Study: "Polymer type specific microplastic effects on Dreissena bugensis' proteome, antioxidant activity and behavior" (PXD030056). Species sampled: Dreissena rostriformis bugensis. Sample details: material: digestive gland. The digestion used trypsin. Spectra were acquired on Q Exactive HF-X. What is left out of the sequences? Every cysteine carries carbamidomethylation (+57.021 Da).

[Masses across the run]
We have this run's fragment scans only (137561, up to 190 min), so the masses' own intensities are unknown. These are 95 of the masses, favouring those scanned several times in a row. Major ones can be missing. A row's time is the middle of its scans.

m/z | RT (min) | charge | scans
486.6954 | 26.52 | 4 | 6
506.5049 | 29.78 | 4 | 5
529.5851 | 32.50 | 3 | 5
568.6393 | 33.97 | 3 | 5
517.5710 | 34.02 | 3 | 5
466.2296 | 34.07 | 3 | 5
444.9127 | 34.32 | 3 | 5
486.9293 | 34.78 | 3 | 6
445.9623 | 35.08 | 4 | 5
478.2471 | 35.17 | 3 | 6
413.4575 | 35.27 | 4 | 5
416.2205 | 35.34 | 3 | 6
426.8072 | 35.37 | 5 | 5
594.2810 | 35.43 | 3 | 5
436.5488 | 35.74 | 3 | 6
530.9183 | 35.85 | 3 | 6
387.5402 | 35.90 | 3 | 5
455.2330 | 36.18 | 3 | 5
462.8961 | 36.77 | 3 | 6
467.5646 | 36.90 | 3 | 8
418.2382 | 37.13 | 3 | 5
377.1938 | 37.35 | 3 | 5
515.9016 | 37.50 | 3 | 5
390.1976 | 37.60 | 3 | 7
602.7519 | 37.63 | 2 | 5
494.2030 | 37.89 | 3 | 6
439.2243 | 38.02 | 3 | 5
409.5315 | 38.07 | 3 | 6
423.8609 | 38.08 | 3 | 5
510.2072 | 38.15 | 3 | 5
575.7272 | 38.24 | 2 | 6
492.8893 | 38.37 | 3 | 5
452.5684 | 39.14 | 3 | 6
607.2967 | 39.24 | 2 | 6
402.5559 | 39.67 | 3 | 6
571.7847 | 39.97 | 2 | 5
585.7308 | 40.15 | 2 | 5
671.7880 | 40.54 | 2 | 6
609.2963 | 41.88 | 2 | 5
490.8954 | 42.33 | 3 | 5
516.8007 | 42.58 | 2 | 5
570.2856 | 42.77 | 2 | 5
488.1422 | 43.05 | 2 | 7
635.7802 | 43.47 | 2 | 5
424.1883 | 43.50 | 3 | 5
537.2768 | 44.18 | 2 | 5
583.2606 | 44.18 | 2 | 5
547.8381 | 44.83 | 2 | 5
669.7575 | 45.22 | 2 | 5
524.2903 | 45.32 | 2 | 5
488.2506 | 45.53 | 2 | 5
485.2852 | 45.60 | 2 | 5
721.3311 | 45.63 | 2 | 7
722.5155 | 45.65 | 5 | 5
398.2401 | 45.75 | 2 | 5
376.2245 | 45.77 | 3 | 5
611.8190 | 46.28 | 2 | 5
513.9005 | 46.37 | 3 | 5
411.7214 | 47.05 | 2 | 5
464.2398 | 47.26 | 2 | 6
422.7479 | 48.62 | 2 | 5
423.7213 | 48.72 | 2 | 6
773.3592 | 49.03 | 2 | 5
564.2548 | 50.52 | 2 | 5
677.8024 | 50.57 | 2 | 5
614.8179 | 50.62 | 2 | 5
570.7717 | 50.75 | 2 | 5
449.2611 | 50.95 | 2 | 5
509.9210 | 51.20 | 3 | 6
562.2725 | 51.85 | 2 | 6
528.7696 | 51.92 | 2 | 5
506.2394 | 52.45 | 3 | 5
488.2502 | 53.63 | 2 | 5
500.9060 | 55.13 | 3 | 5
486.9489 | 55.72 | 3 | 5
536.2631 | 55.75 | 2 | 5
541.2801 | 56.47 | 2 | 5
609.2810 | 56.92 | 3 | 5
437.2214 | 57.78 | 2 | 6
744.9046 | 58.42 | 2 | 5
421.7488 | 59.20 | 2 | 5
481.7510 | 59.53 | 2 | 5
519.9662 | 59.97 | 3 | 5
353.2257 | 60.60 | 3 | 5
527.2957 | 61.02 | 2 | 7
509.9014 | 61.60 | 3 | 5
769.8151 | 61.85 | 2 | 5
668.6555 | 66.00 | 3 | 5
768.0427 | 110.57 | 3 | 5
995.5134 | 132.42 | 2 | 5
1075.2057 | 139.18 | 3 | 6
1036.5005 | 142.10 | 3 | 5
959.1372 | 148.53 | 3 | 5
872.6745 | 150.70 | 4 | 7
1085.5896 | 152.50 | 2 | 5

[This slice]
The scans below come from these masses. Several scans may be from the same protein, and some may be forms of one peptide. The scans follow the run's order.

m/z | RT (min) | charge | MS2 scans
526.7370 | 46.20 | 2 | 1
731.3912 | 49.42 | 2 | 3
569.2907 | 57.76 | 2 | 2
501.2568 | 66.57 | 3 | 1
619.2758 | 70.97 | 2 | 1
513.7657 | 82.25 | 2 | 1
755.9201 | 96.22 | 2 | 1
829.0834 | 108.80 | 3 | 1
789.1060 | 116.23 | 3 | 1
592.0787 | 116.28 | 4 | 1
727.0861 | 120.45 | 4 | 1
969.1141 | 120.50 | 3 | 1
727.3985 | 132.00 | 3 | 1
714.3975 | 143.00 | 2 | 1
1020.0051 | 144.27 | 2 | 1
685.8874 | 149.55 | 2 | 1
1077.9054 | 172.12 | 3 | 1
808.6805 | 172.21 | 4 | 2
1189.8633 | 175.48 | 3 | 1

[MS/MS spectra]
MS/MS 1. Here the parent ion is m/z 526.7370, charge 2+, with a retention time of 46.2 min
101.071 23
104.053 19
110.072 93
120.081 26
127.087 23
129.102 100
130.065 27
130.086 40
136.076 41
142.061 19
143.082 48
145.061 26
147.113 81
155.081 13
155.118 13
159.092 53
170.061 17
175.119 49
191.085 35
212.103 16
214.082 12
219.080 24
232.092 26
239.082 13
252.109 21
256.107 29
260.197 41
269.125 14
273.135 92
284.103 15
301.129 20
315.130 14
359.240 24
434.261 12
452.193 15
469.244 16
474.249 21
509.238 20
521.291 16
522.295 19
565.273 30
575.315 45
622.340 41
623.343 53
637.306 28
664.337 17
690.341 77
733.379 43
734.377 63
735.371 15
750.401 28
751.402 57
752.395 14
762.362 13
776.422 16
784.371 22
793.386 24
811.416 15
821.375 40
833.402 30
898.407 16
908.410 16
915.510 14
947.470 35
Best hit: unassigned

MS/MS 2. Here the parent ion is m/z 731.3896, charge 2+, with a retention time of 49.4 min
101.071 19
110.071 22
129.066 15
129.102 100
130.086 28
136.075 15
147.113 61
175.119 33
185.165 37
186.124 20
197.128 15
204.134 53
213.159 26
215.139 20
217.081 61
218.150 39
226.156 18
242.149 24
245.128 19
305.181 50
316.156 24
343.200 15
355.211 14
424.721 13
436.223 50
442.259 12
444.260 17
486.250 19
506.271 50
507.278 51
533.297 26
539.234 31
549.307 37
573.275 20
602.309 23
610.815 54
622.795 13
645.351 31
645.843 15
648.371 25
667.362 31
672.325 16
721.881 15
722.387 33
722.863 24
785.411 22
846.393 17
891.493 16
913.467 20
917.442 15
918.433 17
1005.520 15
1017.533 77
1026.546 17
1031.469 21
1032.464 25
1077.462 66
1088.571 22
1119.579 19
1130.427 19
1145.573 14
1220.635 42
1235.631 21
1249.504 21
Best hit: GAITNNDKVIMTGK (high)
From: Acetyl-CoA hydrolase (DPMN_118907, A0A9D4GI90, Dreissena polymorpha)
Peak annotations:
129.102,y1-H2O+
147.113,y1+
610.815,y11++
204.134,y2+
305.181,y3+
436.223,y4+
1220.635,y11+
549.307,y5+
722.387,prec-H2O++
667.362,y12++
130.086,y1-NH3+
648.371,y6+
722.863,prec-NH3++
242.149,b3+
602.309,y11-NH3++
913.467,b9+
186.124,y2-H2O+
1119.579,y10+
101.071,a2+
1026.546,b10+
891.493,y8+
129.066,b2+
1005.520,y9+
343.200,b4+

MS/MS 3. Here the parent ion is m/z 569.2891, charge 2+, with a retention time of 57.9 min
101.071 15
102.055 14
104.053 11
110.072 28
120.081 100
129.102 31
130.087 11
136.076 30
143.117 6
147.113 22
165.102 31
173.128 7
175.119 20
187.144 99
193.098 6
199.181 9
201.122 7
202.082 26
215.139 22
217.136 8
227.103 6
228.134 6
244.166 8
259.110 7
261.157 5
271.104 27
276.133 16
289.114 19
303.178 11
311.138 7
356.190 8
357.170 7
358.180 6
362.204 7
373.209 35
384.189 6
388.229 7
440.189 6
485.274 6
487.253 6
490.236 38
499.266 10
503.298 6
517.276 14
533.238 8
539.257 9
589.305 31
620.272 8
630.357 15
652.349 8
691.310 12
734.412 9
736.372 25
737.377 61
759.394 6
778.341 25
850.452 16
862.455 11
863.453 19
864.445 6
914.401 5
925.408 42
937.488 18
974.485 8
Best hit: SNSLFVGGNSR (fairly high)
From: Acetyl-CoA hydrolase (DPMN_118907, A0A9D4GI90, Dreissena polymorpha)
Peak annotations:
120.081,imm F
490.236,y5+
589.305,y6+
271.104,b3-H2O+
202.082,b2+
736.372,y7+
175.119,y1+
289.114,b3+
384.189,b4-H2O+
358.180,y3-H2O+
Further peaks fit a co-eluting peptide: TKHTQQMEQYNEELENVR (4+, m/z 570.02): y3+ 388.229, y4+ 517.276, y5+ 630.357, y6+ 759.394

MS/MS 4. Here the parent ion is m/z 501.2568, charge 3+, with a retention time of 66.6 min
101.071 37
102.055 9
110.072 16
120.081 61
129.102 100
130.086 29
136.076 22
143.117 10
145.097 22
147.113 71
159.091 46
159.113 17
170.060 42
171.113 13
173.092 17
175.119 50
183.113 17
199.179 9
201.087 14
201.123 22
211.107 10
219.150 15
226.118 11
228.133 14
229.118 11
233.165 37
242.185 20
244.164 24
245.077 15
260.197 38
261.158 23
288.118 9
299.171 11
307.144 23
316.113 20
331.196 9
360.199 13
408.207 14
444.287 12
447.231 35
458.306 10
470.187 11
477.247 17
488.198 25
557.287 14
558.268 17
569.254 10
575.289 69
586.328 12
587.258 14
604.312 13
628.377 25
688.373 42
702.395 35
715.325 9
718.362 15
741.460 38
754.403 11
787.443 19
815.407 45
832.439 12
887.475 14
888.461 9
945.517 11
Best hit: TADEAVQVIQSGQR (high)
From: Acetyl-CoA hydrolase (DPMN_118907, A0A9D4GI90, Dreissena polymorpha)
Peak annotations:
575.289,y5+
175.119,y1+
688.373,y6+
101.071,imm Q
447.231,y4+
488.198,b5+
145.097,a2+
316.113,internal ADE
787.443,y7+
173.092,b2+
558.268,y5-NH3+
360.199,y3+
299.171,internal AVQ
470.187,b5-H2O+
569.254,b6-H2O+
288.118,b3+
102.055,imm E
715.325,b7+

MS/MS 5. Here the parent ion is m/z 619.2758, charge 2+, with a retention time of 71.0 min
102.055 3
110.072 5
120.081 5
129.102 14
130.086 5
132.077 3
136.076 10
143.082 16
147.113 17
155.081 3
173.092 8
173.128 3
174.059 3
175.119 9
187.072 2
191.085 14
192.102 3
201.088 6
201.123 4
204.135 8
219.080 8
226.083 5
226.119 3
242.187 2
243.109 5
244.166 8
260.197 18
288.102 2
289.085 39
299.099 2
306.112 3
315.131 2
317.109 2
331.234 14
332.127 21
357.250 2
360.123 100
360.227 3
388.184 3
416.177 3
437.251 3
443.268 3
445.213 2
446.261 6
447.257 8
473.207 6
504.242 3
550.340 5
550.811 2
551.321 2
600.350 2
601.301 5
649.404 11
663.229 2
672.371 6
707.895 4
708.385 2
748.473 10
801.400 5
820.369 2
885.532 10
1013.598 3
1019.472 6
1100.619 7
Best hit: SMSMEEADLPK (fairly high)
From: Uncharacterized protein (DPMN_166869, A0A9D4IUJ2, Dreissena polymorpha)
Peak annotations:
147.113,y1+
129.102,y1-H2O+
191.085,a2+
244.166,y2+
219.080,b2+
1019.472,y9+
130.086,y1-NH3+
801.400,y7+
102.055,imm E
306.112,b3+
357.250,y3+
288.102,b3-H2O+
Further peaks fit a co-eluting peptide: AENQAGSVSQHVVLYVR (3+, m/z 619.66): y1+ 175.119, b2+ 201.088, b3+ 315.131, y3+ 437.251, y5+ 649.404, y6+ 748.473, y7+ 885.532, y9+ 1100.619

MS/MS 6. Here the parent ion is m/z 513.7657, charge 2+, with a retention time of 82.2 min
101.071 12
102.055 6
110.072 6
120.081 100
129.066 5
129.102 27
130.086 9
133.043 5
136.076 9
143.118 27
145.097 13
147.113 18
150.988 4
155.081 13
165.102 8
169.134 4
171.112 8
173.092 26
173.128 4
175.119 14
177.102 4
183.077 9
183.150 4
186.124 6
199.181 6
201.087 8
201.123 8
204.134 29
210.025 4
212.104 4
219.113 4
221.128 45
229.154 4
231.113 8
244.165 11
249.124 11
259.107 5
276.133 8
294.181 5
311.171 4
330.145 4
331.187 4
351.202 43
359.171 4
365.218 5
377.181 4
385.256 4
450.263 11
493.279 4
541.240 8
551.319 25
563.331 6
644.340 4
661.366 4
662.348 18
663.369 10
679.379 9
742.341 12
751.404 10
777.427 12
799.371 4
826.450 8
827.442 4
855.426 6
Best hit: EAFQTVFGK (high)
From: Non-canonical purine NTP phosphatase/PRRC1 domain-containing protein (DPMN_114781, A0A9D4QST9, Dreissena polymorpha)
Peak annotations:
120.081,imm F
351.202,y3+
204.134,y2+
129.102,y1-H2O+
173.092,a2+
551.319,y5+
147.113,y1+
662.348,y6-NH3+
101.071,imm Q
679.379,y6+
130.086,y1-NH3+
183.077,b2-H2O+
276.133,internal FQ
201.123,internal TV
201.087,b2+
826.450,y7+
186.124,y2-H2O+
102.055,a1+
359.171,internal FQT-H2O
173.128,internal TV-CO
330.145,b3-H2O+
219.113,internal AF
661.366,y6-H2O+
331.187,y6-H2O++
377.181,internal FQT

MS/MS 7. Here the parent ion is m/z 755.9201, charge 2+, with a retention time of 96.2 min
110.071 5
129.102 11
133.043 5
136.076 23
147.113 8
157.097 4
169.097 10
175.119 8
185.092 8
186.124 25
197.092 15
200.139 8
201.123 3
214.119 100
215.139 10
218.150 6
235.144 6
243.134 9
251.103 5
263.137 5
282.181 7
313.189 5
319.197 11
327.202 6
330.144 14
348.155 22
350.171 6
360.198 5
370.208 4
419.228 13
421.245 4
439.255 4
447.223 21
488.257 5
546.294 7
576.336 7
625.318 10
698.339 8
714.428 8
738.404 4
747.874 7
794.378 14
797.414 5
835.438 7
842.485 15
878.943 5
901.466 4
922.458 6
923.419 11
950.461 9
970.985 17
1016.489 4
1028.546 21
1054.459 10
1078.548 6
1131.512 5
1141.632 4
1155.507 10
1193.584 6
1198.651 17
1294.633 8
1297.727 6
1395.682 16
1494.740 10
Best hit: NVVGLGEGAGANILAR (fairly high)
From: Uncharacterized protein (DPMN_166869, A0A9D4IUJ2, Dreissena polymorpha)
Peak annotations:
214.119,b2+
186.124,a2+
1028.546,y11+
1198.651,y13+
197.092,b2-NH3+
842.485,y9+
714.428,y7+
175.119,y1+
1297.727,y14+
797.414,b9+
313.189,b3+
370.208,b4+
1141.632,y12+
Further peaks fit a co-eluting peptide: VNLPSYVVTTDKDMQGSITAK (3+, m/z 756.39): y1+ 147.113, y2+ 218.150, y3+ 319.197, b3+ 327.202, y6+ 576.336, y8+ 835.438, y9+ 950.461, y11+ 1193.584, y12+ 1294.633, y13+ 1395.682, y14+ 1494.740

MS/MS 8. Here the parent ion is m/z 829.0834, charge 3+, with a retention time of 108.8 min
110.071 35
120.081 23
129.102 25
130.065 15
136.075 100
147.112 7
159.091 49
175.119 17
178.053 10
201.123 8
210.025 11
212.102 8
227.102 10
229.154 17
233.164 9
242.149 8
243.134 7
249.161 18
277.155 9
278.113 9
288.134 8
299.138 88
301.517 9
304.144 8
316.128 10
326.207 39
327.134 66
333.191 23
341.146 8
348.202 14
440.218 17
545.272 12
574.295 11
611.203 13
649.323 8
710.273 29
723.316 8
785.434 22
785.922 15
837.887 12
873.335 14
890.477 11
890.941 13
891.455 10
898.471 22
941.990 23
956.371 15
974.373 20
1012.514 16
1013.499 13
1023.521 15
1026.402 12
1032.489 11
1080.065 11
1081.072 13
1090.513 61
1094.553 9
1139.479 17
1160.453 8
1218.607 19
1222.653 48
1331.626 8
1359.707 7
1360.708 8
Best hit: YYLYSPEPIHPLPDRVPDWK (fairly high)
From: Acetyl-CoA hydrolase (DPMN_118907, A0A9D4GI90, Dreissena polymorpha)
Peak annotations:
136.075,imm Y
299.138,a2+
327.134,b2+
159.091,imm W
1222.653,y10+
110.071,imm H
129.102,y1-H2O+
333.191,y2+
941.990,y16++
785.434,y13++
898.471,y15++
249.161,internal YL-CO
440.218,b3+
1012.514,y8+
1023.521,y17++
348.202,internal PIH
545.272,y4+
574.295,internal PEPIH
1080.065,y18++
227.102,internal PE
277.155,internal YL
1360.708,y11+ M+1
147.112,y1+
1359.707,y11+

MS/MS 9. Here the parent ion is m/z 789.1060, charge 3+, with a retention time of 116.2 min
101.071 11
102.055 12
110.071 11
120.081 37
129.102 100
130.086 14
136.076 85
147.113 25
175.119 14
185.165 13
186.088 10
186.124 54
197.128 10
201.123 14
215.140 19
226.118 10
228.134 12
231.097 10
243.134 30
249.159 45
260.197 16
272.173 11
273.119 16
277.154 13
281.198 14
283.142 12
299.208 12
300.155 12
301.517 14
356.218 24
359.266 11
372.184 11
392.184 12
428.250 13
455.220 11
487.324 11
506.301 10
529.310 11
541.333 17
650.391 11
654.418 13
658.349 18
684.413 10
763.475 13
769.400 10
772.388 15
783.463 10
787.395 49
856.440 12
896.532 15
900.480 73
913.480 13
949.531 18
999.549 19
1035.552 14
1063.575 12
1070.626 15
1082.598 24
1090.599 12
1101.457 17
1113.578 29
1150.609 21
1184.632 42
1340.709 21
Best hit: GKIELLEIEGVANVIEERPEK (high)
From: Uncharacterized protein (DPMN_166869, A0A9D4IUJ2, Dreissena polymorpha)
Peak annotations:
129.102,y1-H2O+
900.480,y7+
186.124,b2+
787.395,y6+
1184.632,y10+
1113.578,y9+
147.113,y1+
1082.598,b10+
356.218,internal IEL
1340.709,y12+
999.549,y8+
658.349,y5+
541.333,b5+
896.532,b8+
281.198,b3-H2O+
130.086,y1-NH3+
428.250,b4+
654.418,b6+
299.208,b3+
1090.599,y19++
228.134,internal GVA
300.155,internal IEG
856.440,y15++
102.055,imm E
529.310,y4+
783.463,b7+

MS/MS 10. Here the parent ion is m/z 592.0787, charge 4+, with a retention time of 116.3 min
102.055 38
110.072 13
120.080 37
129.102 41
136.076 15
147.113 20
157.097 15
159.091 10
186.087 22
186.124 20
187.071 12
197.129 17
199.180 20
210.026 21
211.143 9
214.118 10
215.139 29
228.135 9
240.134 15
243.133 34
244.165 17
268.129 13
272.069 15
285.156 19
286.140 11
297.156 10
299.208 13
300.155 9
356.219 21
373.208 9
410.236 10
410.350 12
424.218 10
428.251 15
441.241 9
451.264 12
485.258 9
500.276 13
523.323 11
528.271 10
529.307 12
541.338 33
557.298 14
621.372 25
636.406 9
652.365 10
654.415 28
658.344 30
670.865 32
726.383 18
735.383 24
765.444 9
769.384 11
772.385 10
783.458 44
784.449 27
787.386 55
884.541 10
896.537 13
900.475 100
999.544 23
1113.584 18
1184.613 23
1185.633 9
Same neutral mass as scan 9, at another charge and at about the same time. Shared peaks include that scan's y1+, y4+, y5+, y6+, y7+, y8+, y9+ and y10+.
Best hit: GKIELLEIEGVANVIEERPEK (high)
From: Uncharacterized protein (DPMN_166869, A0A9D4IUJ2, Dreissena polymorpha)
Peak annotations:
900.475,y7+
787.386,y6+
783.458,b7+
129.102,y1-H2O+
102.055,imm E
243.133,internal IE
541.338,b5+
670.865,y12++
658.344,y5+
215.139,internal IE-CO
654.415,b6+
735.383,y13++
999.544,y8+
1184.613,y10+
186.087,internal AN
356.219,internal IEL
186.124,b2+
147.113,y1+
285.156,internal VAN
726.383,y13-H2O++
1113.584,y9+
157.097,internal GV
428.251,b4+
557.298,y9++
896.537,b8+
500.276,y8++
268.129,internal EGV-H2O
299.208,b3+
187.071,internal EG
529.307,y4+
769.384,y6-H2O+
523.323,b5-H2O+
286.140,internal EGV
410.236,b4-H2O+
214.118,internal NV
765.444,b7-H2O+
373.208,y3+
636.406,b6-H2O+
300.155,internal IEG
485.258,internal ELLE
228.135,internal GVA

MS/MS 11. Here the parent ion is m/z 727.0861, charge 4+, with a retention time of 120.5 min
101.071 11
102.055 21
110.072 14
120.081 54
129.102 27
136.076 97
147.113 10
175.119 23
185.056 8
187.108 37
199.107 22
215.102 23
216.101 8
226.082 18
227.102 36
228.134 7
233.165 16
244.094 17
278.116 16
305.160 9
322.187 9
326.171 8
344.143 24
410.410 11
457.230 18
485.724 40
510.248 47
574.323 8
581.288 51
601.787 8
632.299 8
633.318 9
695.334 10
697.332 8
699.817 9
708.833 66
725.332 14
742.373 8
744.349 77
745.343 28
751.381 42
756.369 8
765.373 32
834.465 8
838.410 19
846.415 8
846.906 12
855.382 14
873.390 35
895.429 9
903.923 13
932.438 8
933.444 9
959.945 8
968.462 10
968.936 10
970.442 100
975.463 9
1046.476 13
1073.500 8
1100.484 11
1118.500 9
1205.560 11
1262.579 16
Best hit: DVELMHIHTEGPGLYNEPEYAGMFR (high)
From: Acetyl-CoA hydrolase (DPMN_118907, A0A9D4GI90, Dreissena polymorpha)
Peak annotations:
970.442,y8+
136.076,imm Y
744.349,y6+
708.833,b13++
120.081,imm F
581.288,y5+
510.248,y4+
485.724,y8++
187.108,a2+
227.102,internal EP
873.390,y7+
765.373,b14++
745.343,y12++
344.143,b3+
175.119,y1+
215.102,b2+
199.107,internal EP-CO
102.055,imm E
838.410,b7+
226.082,internal NE-H2O
457.230,b4+
244.094,internal NE
1262.579,b11+
278.116,internal YN
725.332,b6+
855.382,y7-H2O+
110.072,imm H
903.923,b16++
846.906,b15++
1205.560,b10+
968.462,b17++
975.463,b8+
699.817,b13-H2O++
305.160,y2-NH3+
322.187,y2+
756.369,b14-H2O++
959.945,b17-NH3++
697.332,a6+

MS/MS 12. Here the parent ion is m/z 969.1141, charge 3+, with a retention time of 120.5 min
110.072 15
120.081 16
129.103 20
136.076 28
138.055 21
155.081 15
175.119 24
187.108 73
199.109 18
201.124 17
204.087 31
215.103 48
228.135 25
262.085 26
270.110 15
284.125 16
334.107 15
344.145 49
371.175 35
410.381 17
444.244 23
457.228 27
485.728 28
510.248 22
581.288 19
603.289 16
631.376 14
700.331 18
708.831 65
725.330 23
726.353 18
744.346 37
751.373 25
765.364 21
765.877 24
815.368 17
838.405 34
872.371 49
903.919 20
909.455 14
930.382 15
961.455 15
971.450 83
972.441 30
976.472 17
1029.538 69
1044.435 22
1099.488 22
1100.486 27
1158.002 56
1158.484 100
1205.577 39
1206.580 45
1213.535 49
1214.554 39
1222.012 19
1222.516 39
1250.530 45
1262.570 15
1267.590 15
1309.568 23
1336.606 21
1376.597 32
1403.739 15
The same neutral mass as scan 11, in a different charge state and at about the same time. Recurring here: that scan's b13++, b14++, b16++, y1+, y4+, y5+, y6+ and y8++.
Best hit: DVELMHIHTEGPGLYNEPEYAGMFR (high)
From: Acetyl-CoA hydrolase (DPMN_118907, A0A9D4GI90, Dreissena polymorpha)
Peak annotations:
187.108,a2+
708.831,b13++
1213.535,y10+
344.145,b3+
215.103,b2+
1206.580,b10+ M+1
1205.577,b10+
744.346,y6+
838.405,b7+
1376.597,y11+
485.728,y8++
136.076,imm Y
1100.486,y9+ M+1
457.228,b4+
175.119,y1+
725.330,b6+
510.248,y4+
1099.488,y9+
765.364,b14++
903.919,b16++
581.288,y5+
120.081,imm F
603.289,b10++
284.125,internal EGP
1262.570,b11+
110.072,imm H

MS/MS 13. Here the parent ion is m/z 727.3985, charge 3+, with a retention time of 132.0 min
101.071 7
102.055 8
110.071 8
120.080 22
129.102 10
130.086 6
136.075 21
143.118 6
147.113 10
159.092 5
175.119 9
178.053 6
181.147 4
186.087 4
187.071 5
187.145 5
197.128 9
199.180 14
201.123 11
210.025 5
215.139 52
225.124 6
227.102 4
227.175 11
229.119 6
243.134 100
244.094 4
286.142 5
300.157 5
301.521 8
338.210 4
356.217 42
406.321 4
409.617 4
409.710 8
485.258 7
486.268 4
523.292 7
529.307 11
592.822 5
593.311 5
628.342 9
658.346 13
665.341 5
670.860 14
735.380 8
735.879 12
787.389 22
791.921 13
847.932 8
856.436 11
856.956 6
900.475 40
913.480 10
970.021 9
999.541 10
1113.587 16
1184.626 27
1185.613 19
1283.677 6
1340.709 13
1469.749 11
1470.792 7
Against scan 10, this peptide measures about 185.11 Da lighter. Shared peaks include that scan's y5+, y6+, y7+, y8+, y9+, y10+, y12++ and y13++. Moved by the same mass: that scan's b4+ to 243.134 (b2+ here), b5+ to 356.217 (b3+ here).
Best hit: IELLEIEGVANVIEERPEK (high)
From: Uncharacterized protein (DPMN_166869, A0A9D4IUJ2, Dreissena polymorpha)
Peak annotations:
243.134,b2+
215.139,a2+
356.217,b3+
900.475,y7+
1184.626,y10+
787.389,y6+
1113.587,y9+
670.860,y12++
199.180,internal LL-CO
1340.709,y12+
791.921,y14++
658.346,y5+
735.879,y13++ M+1
227.175,internal LL
1469.749,y13+
856.436,y15++
529.307,y4+
147.113,y1+
129.102,y1-H2O+
999.541,y8+
102.055,imm E
735.380,y13++
847.932,y15-NH3++
485.258,internal ELLE
130.086,y1-NH3+
1283.677,y11+
225.124,b2-H2O+
187.071,internal EG
300.157,internal IEG
592.822,y10++
338.210,b3-H2O+
227.102,internal PE
186.087,internal AN

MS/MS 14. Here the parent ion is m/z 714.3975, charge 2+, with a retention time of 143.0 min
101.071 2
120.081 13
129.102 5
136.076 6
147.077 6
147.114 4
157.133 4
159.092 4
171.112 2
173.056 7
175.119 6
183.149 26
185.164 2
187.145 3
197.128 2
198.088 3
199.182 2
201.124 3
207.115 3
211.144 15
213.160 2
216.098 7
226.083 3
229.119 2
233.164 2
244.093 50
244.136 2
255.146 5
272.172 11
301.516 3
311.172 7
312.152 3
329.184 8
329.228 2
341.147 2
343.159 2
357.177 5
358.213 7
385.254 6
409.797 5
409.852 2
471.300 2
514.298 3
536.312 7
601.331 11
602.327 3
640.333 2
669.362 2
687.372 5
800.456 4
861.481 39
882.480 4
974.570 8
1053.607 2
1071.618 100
Best hit: GDAIPIFLSEIPR (high)
From: Acetyl-CoA hydrolase (DPMN_118907, A0A9D4GI90, Dreissena polymorpha)
Peak annotations:
1071.618,y9+
244.093,b3+
861.481,y7+
183.149,internal IP-CO
211.144,internal IP
120.081,imm F
601.331,y5+
272.172,y2+
329.184,a4+
974.570,y8+
173.056,b2+
216.098,a3+
536.312,y9++
358.213,internal PIF
385.254,y3+
175.119,y1+
357.177,b4+
687.372,internal PIFLSE
255.146,y2-NH3+
514.298,y4+
201.124,internal LS
226.083,b3-H2O+
1053.607,y9-H2O+
471.300,internal IPIF

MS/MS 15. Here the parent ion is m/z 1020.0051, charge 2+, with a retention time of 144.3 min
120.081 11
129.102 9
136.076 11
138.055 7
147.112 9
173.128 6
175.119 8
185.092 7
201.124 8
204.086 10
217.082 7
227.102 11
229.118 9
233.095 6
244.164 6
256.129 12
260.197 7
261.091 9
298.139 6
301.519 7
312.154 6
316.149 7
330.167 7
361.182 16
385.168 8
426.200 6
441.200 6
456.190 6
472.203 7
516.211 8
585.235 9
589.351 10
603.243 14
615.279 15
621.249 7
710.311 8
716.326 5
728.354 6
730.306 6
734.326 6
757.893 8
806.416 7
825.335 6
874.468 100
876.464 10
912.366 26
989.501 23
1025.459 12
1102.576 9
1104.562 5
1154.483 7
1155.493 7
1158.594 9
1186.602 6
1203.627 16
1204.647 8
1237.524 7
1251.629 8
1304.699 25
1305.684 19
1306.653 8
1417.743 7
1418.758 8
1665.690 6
Best hit: SSVESMITTLDPGMTEVIK at M+1 (high)
From: Non-canonical purine NTP phosphatase/PRRC1 domain-containing protein (DPMN_114781, A0A9D4QST9, Dreissena polymorpha)
Peak annotations:
874.468,y8+
1304.699,y12+
989.501,y9+
1203.627,y11+
615.279,internal PGMTEV
603.243,b6-H2O+
256.129,b3-H2O+
589.351,y5+
229.118,internal VE
129.102,y1-H2O+
147.112,y1+
1102.576,y10+
385.168,b4-H2O+
516.211,internal PGMTE
201.124,internal VE-CO
1418.758,y13+ M+1
330.167,internal TLD
217.082,internal ES
472.203,b5-H2O+
1417.743,y13+
316.149,internal SVE
621.249,b6+
260.197,y2+
312.154,internal TLD-H2O
1186.602,y11-NH3+
734.326,b7+
298.139,internal SVE-H2O
233.095,internal MT
716.326,b7-H2O+

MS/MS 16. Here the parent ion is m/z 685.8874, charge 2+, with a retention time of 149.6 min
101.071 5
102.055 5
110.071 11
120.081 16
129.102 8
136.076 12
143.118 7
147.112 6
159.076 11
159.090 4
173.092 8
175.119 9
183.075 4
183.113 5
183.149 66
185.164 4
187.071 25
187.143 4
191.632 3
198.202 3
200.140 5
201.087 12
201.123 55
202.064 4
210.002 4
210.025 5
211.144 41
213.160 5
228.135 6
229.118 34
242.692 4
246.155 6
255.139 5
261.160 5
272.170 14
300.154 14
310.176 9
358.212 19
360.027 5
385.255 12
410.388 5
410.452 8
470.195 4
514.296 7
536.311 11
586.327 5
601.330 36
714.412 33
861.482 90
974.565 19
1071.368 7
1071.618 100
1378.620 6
Compared with scan 14, the neutral mass is about 57.02 Da lighter. Recurring here: that scan's y2+, y3+, y4+, y5+, y7+, y8+, y9+ and y9++. Shifted by that mass: that scan's b3+ to 187.071 (b2+ here), b4+ to 300.154 (b3+ here).
Best hit: DAIPIFLSEIPR (high)
From: Acetyl-CoA hydrolase (DPMN_118907, A0A9D4GI90, Dreissena polymorpha)
Peak annotations:
1071.618,y9+
861.482,y7+
183.149,internal IP-CO
201.123,internal LS
211.144,internal IP
601.330,y5+
714.412,y6+
187.071,b2+
358.212,internal PIF
974.565,y8+
120.081,imm F
272.170,y2+
300.154,b3+
385.255,y3+
159.076,a2+
536.311,y9++
175.119,y1+
514.296,y4+
102.055,imm E
261.160,internal IF
183.113,internal LS-H2O

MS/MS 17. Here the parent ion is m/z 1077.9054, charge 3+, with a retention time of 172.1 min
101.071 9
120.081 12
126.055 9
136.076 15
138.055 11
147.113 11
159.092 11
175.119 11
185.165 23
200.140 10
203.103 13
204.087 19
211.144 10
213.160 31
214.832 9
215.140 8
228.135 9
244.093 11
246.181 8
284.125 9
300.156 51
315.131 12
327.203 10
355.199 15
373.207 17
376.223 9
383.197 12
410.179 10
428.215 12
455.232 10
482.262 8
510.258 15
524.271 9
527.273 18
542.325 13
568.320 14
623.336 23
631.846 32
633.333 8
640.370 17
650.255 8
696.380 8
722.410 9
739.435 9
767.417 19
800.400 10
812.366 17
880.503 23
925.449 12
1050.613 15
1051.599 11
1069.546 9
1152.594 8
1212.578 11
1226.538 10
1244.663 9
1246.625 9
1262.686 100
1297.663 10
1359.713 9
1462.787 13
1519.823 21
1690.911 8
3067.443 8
Best hit: unassigned

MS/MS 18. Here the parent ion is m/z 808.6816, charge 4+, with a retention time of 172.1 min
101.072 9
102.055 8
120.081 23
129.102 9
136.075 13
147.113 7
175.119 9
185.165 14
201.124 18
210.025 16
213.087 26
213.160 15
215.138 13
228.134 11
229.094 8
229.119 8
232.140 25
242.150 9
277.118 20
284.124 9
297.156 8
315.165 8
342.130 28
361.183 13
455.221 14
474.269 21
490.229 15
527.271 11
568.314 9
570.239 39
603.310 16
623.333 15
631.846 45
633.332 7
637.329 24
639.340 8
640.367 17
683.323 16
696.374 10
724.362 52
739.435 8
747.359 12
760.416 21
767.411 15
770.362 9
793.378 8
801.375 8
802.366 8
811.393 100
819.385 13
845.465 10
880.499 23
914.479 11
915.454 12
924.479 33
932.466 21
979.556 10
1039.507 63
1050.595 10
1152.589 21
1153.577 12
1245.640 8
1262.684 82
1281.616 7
Best hit: no peptide assigned

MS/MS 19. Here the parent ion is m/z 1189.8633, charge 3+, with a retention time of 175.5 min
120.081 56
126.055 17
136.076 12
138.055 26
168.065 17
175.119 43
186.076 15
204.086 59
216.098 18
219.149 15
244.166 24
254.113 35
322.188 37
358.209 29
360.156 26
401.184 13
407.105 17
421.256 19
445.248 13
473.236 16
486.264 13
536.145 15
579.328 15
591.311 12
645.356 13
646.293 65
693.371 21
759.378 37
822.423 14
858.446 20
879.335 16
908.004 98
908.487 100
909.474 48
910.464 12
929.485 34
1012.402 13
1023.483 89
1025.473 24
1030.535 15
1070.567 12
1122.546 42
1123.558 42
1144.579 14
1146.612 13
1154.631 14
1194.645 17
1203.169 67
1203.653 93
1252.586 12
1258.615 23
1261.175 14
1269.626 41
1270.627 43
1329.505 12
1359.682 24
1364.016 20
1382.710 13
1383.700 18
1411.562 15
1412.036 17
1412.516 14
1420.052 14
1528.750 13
Best hit: LYDFMNNNPFVEMCDVAFTNNTAVICQNPK at M+1 (medium); or LYDFMNN[+0.9840]NPFVEMCDVAFTNNTAVICQNPK (very low); or LYDFMN[+0.9840]NNPFVEMCDVAFTNNTAVICQNPK (very low)
From: Acetyl-CoA hydrolase (DPMN_118907, A0A9D4GI90, Dreissena polymorpha)
Peak annotations (best match):
646.293,y5+
120.081,imm F
759.378,y6+
929.485,y8+
358.209,y3+
360.156,internal VEM
1359.682,y12+
244.166,y2+
1258.615,y11+
858.446,y7+
407.105,internal MCD
473.236,internal PFVE
536.145,internal EMCD
1030.535,y9+
1144.579,y10+
1012.402,b8+
486.264,y4+
136.076,imm Y

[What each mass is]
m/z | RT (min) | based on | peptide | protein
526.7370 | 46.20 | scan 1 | unknown | -
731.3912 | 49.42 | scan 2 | GAITNNDKVIMTGK | Acetyl-CoA hydrolase (A0A9D4GI90)
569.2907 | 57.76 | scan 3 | SNSLFVGGNSR | Acetyl-CoA hydrolase (A0A9D4GI90)
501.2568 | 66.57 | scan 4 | TADEAVQVIQSGQR | Acetyl-CoA hydrolase (A0A9D4GI90)
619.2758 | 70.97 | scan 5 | SMSMEEADLPK | Uncharacterized protein (A0A9D4IUJ2)
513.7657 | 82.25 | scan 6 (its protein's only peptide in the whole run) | EAFQTVFGK | Non-canonical purine NTP phosphatase/PRRC1 domain-containing protein (A0A9D4QST9) (rests on one peptide)
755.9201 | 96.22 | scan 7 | NVVGLGEGAGANILAR | Uncharacterized protein (A0A9D4IUJ2)
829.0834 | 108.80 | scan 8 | YYLYSPEPIHPLPDRVPDWK | Acetyl-CoA hydrolase (A0A9D4GI90)
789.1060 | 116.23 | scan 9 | GKIELLEIEGVANVIEERPEK | Uncharacterized protein (A0A9D4IUJ2)
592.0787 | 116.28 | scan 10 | GKIELLEIEGVANVIEERPEK | Uncharacterized protein (A0A9D4IUJ2)
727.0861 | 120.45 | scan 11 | DVELMHIHTEGPGLYNEPEYAGMFR | Acetyl-CoA hydrolase (A0A9D4GI90)
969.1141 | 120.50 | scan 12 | DVELMHIHTEGPGLYNEPEYAGMFR | Acetyl-CoA hydrolase (A0A9D4GI90)
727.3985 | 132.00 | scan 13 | IELLEIEGVANVIEERPEK | Uncharacterized protein (A0A9D4IUJ2)
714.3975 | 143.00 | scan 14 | GDAIPIFLSEIPR | Acetyl-CoA hydrolase (A0A9D4GI90)
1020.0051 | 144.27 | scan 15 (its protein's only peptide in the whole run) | SSVESMITTLDPGMTEVIK at M+1 | Non-canonical purine NTP phosphatase/PRRC1 domain-containing protein (A0A9D4QST9) (rests on one peptide)
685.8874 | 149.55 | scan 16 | DAIPIFLSEIPR | Acetyl-CoA hydrolase (A0A9D4GI90)
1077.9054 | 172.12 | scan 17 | unknown | -
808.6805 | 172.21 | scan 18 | unknown | -
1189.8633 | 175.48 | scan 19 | LYDFMNNNPFVEMCDVAFTNNTAVICQNPK at M+1 (uncertain) | Acetyl-CoA hydrolase (A0A9D4GI90)

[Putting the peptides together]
- Scans 2, 3, 4, 8, 11, 12, 14, 16 and 19: 8 peptides of Acetyl-CoA hydrolase (DPMN_118907, A0A9D4GI90, Dreissena polymorpha). These scans cover residues 26-59, 87-122, 130-142, 287-300 and 312-341 of its 411 residues.
- Scans 5, 7, 9, 10 and 13: 4 peptides of Uncharacterized protein (DPMN_166869, A0A9D4IUJ2, Dreissena polymorpha). These scans cover residues 24-39, 178-198 and 240-250 of its 283 residues.
- Scans 6 and 15: 2 peptides of Non-canonical purine NTP phosphatase/PRRC1 domain-containing protein (DPMN_114781, A0A9D4QST9, Dreissena polymorpha). These scans cover residues 171-189 and 211-219 of its 382 residues.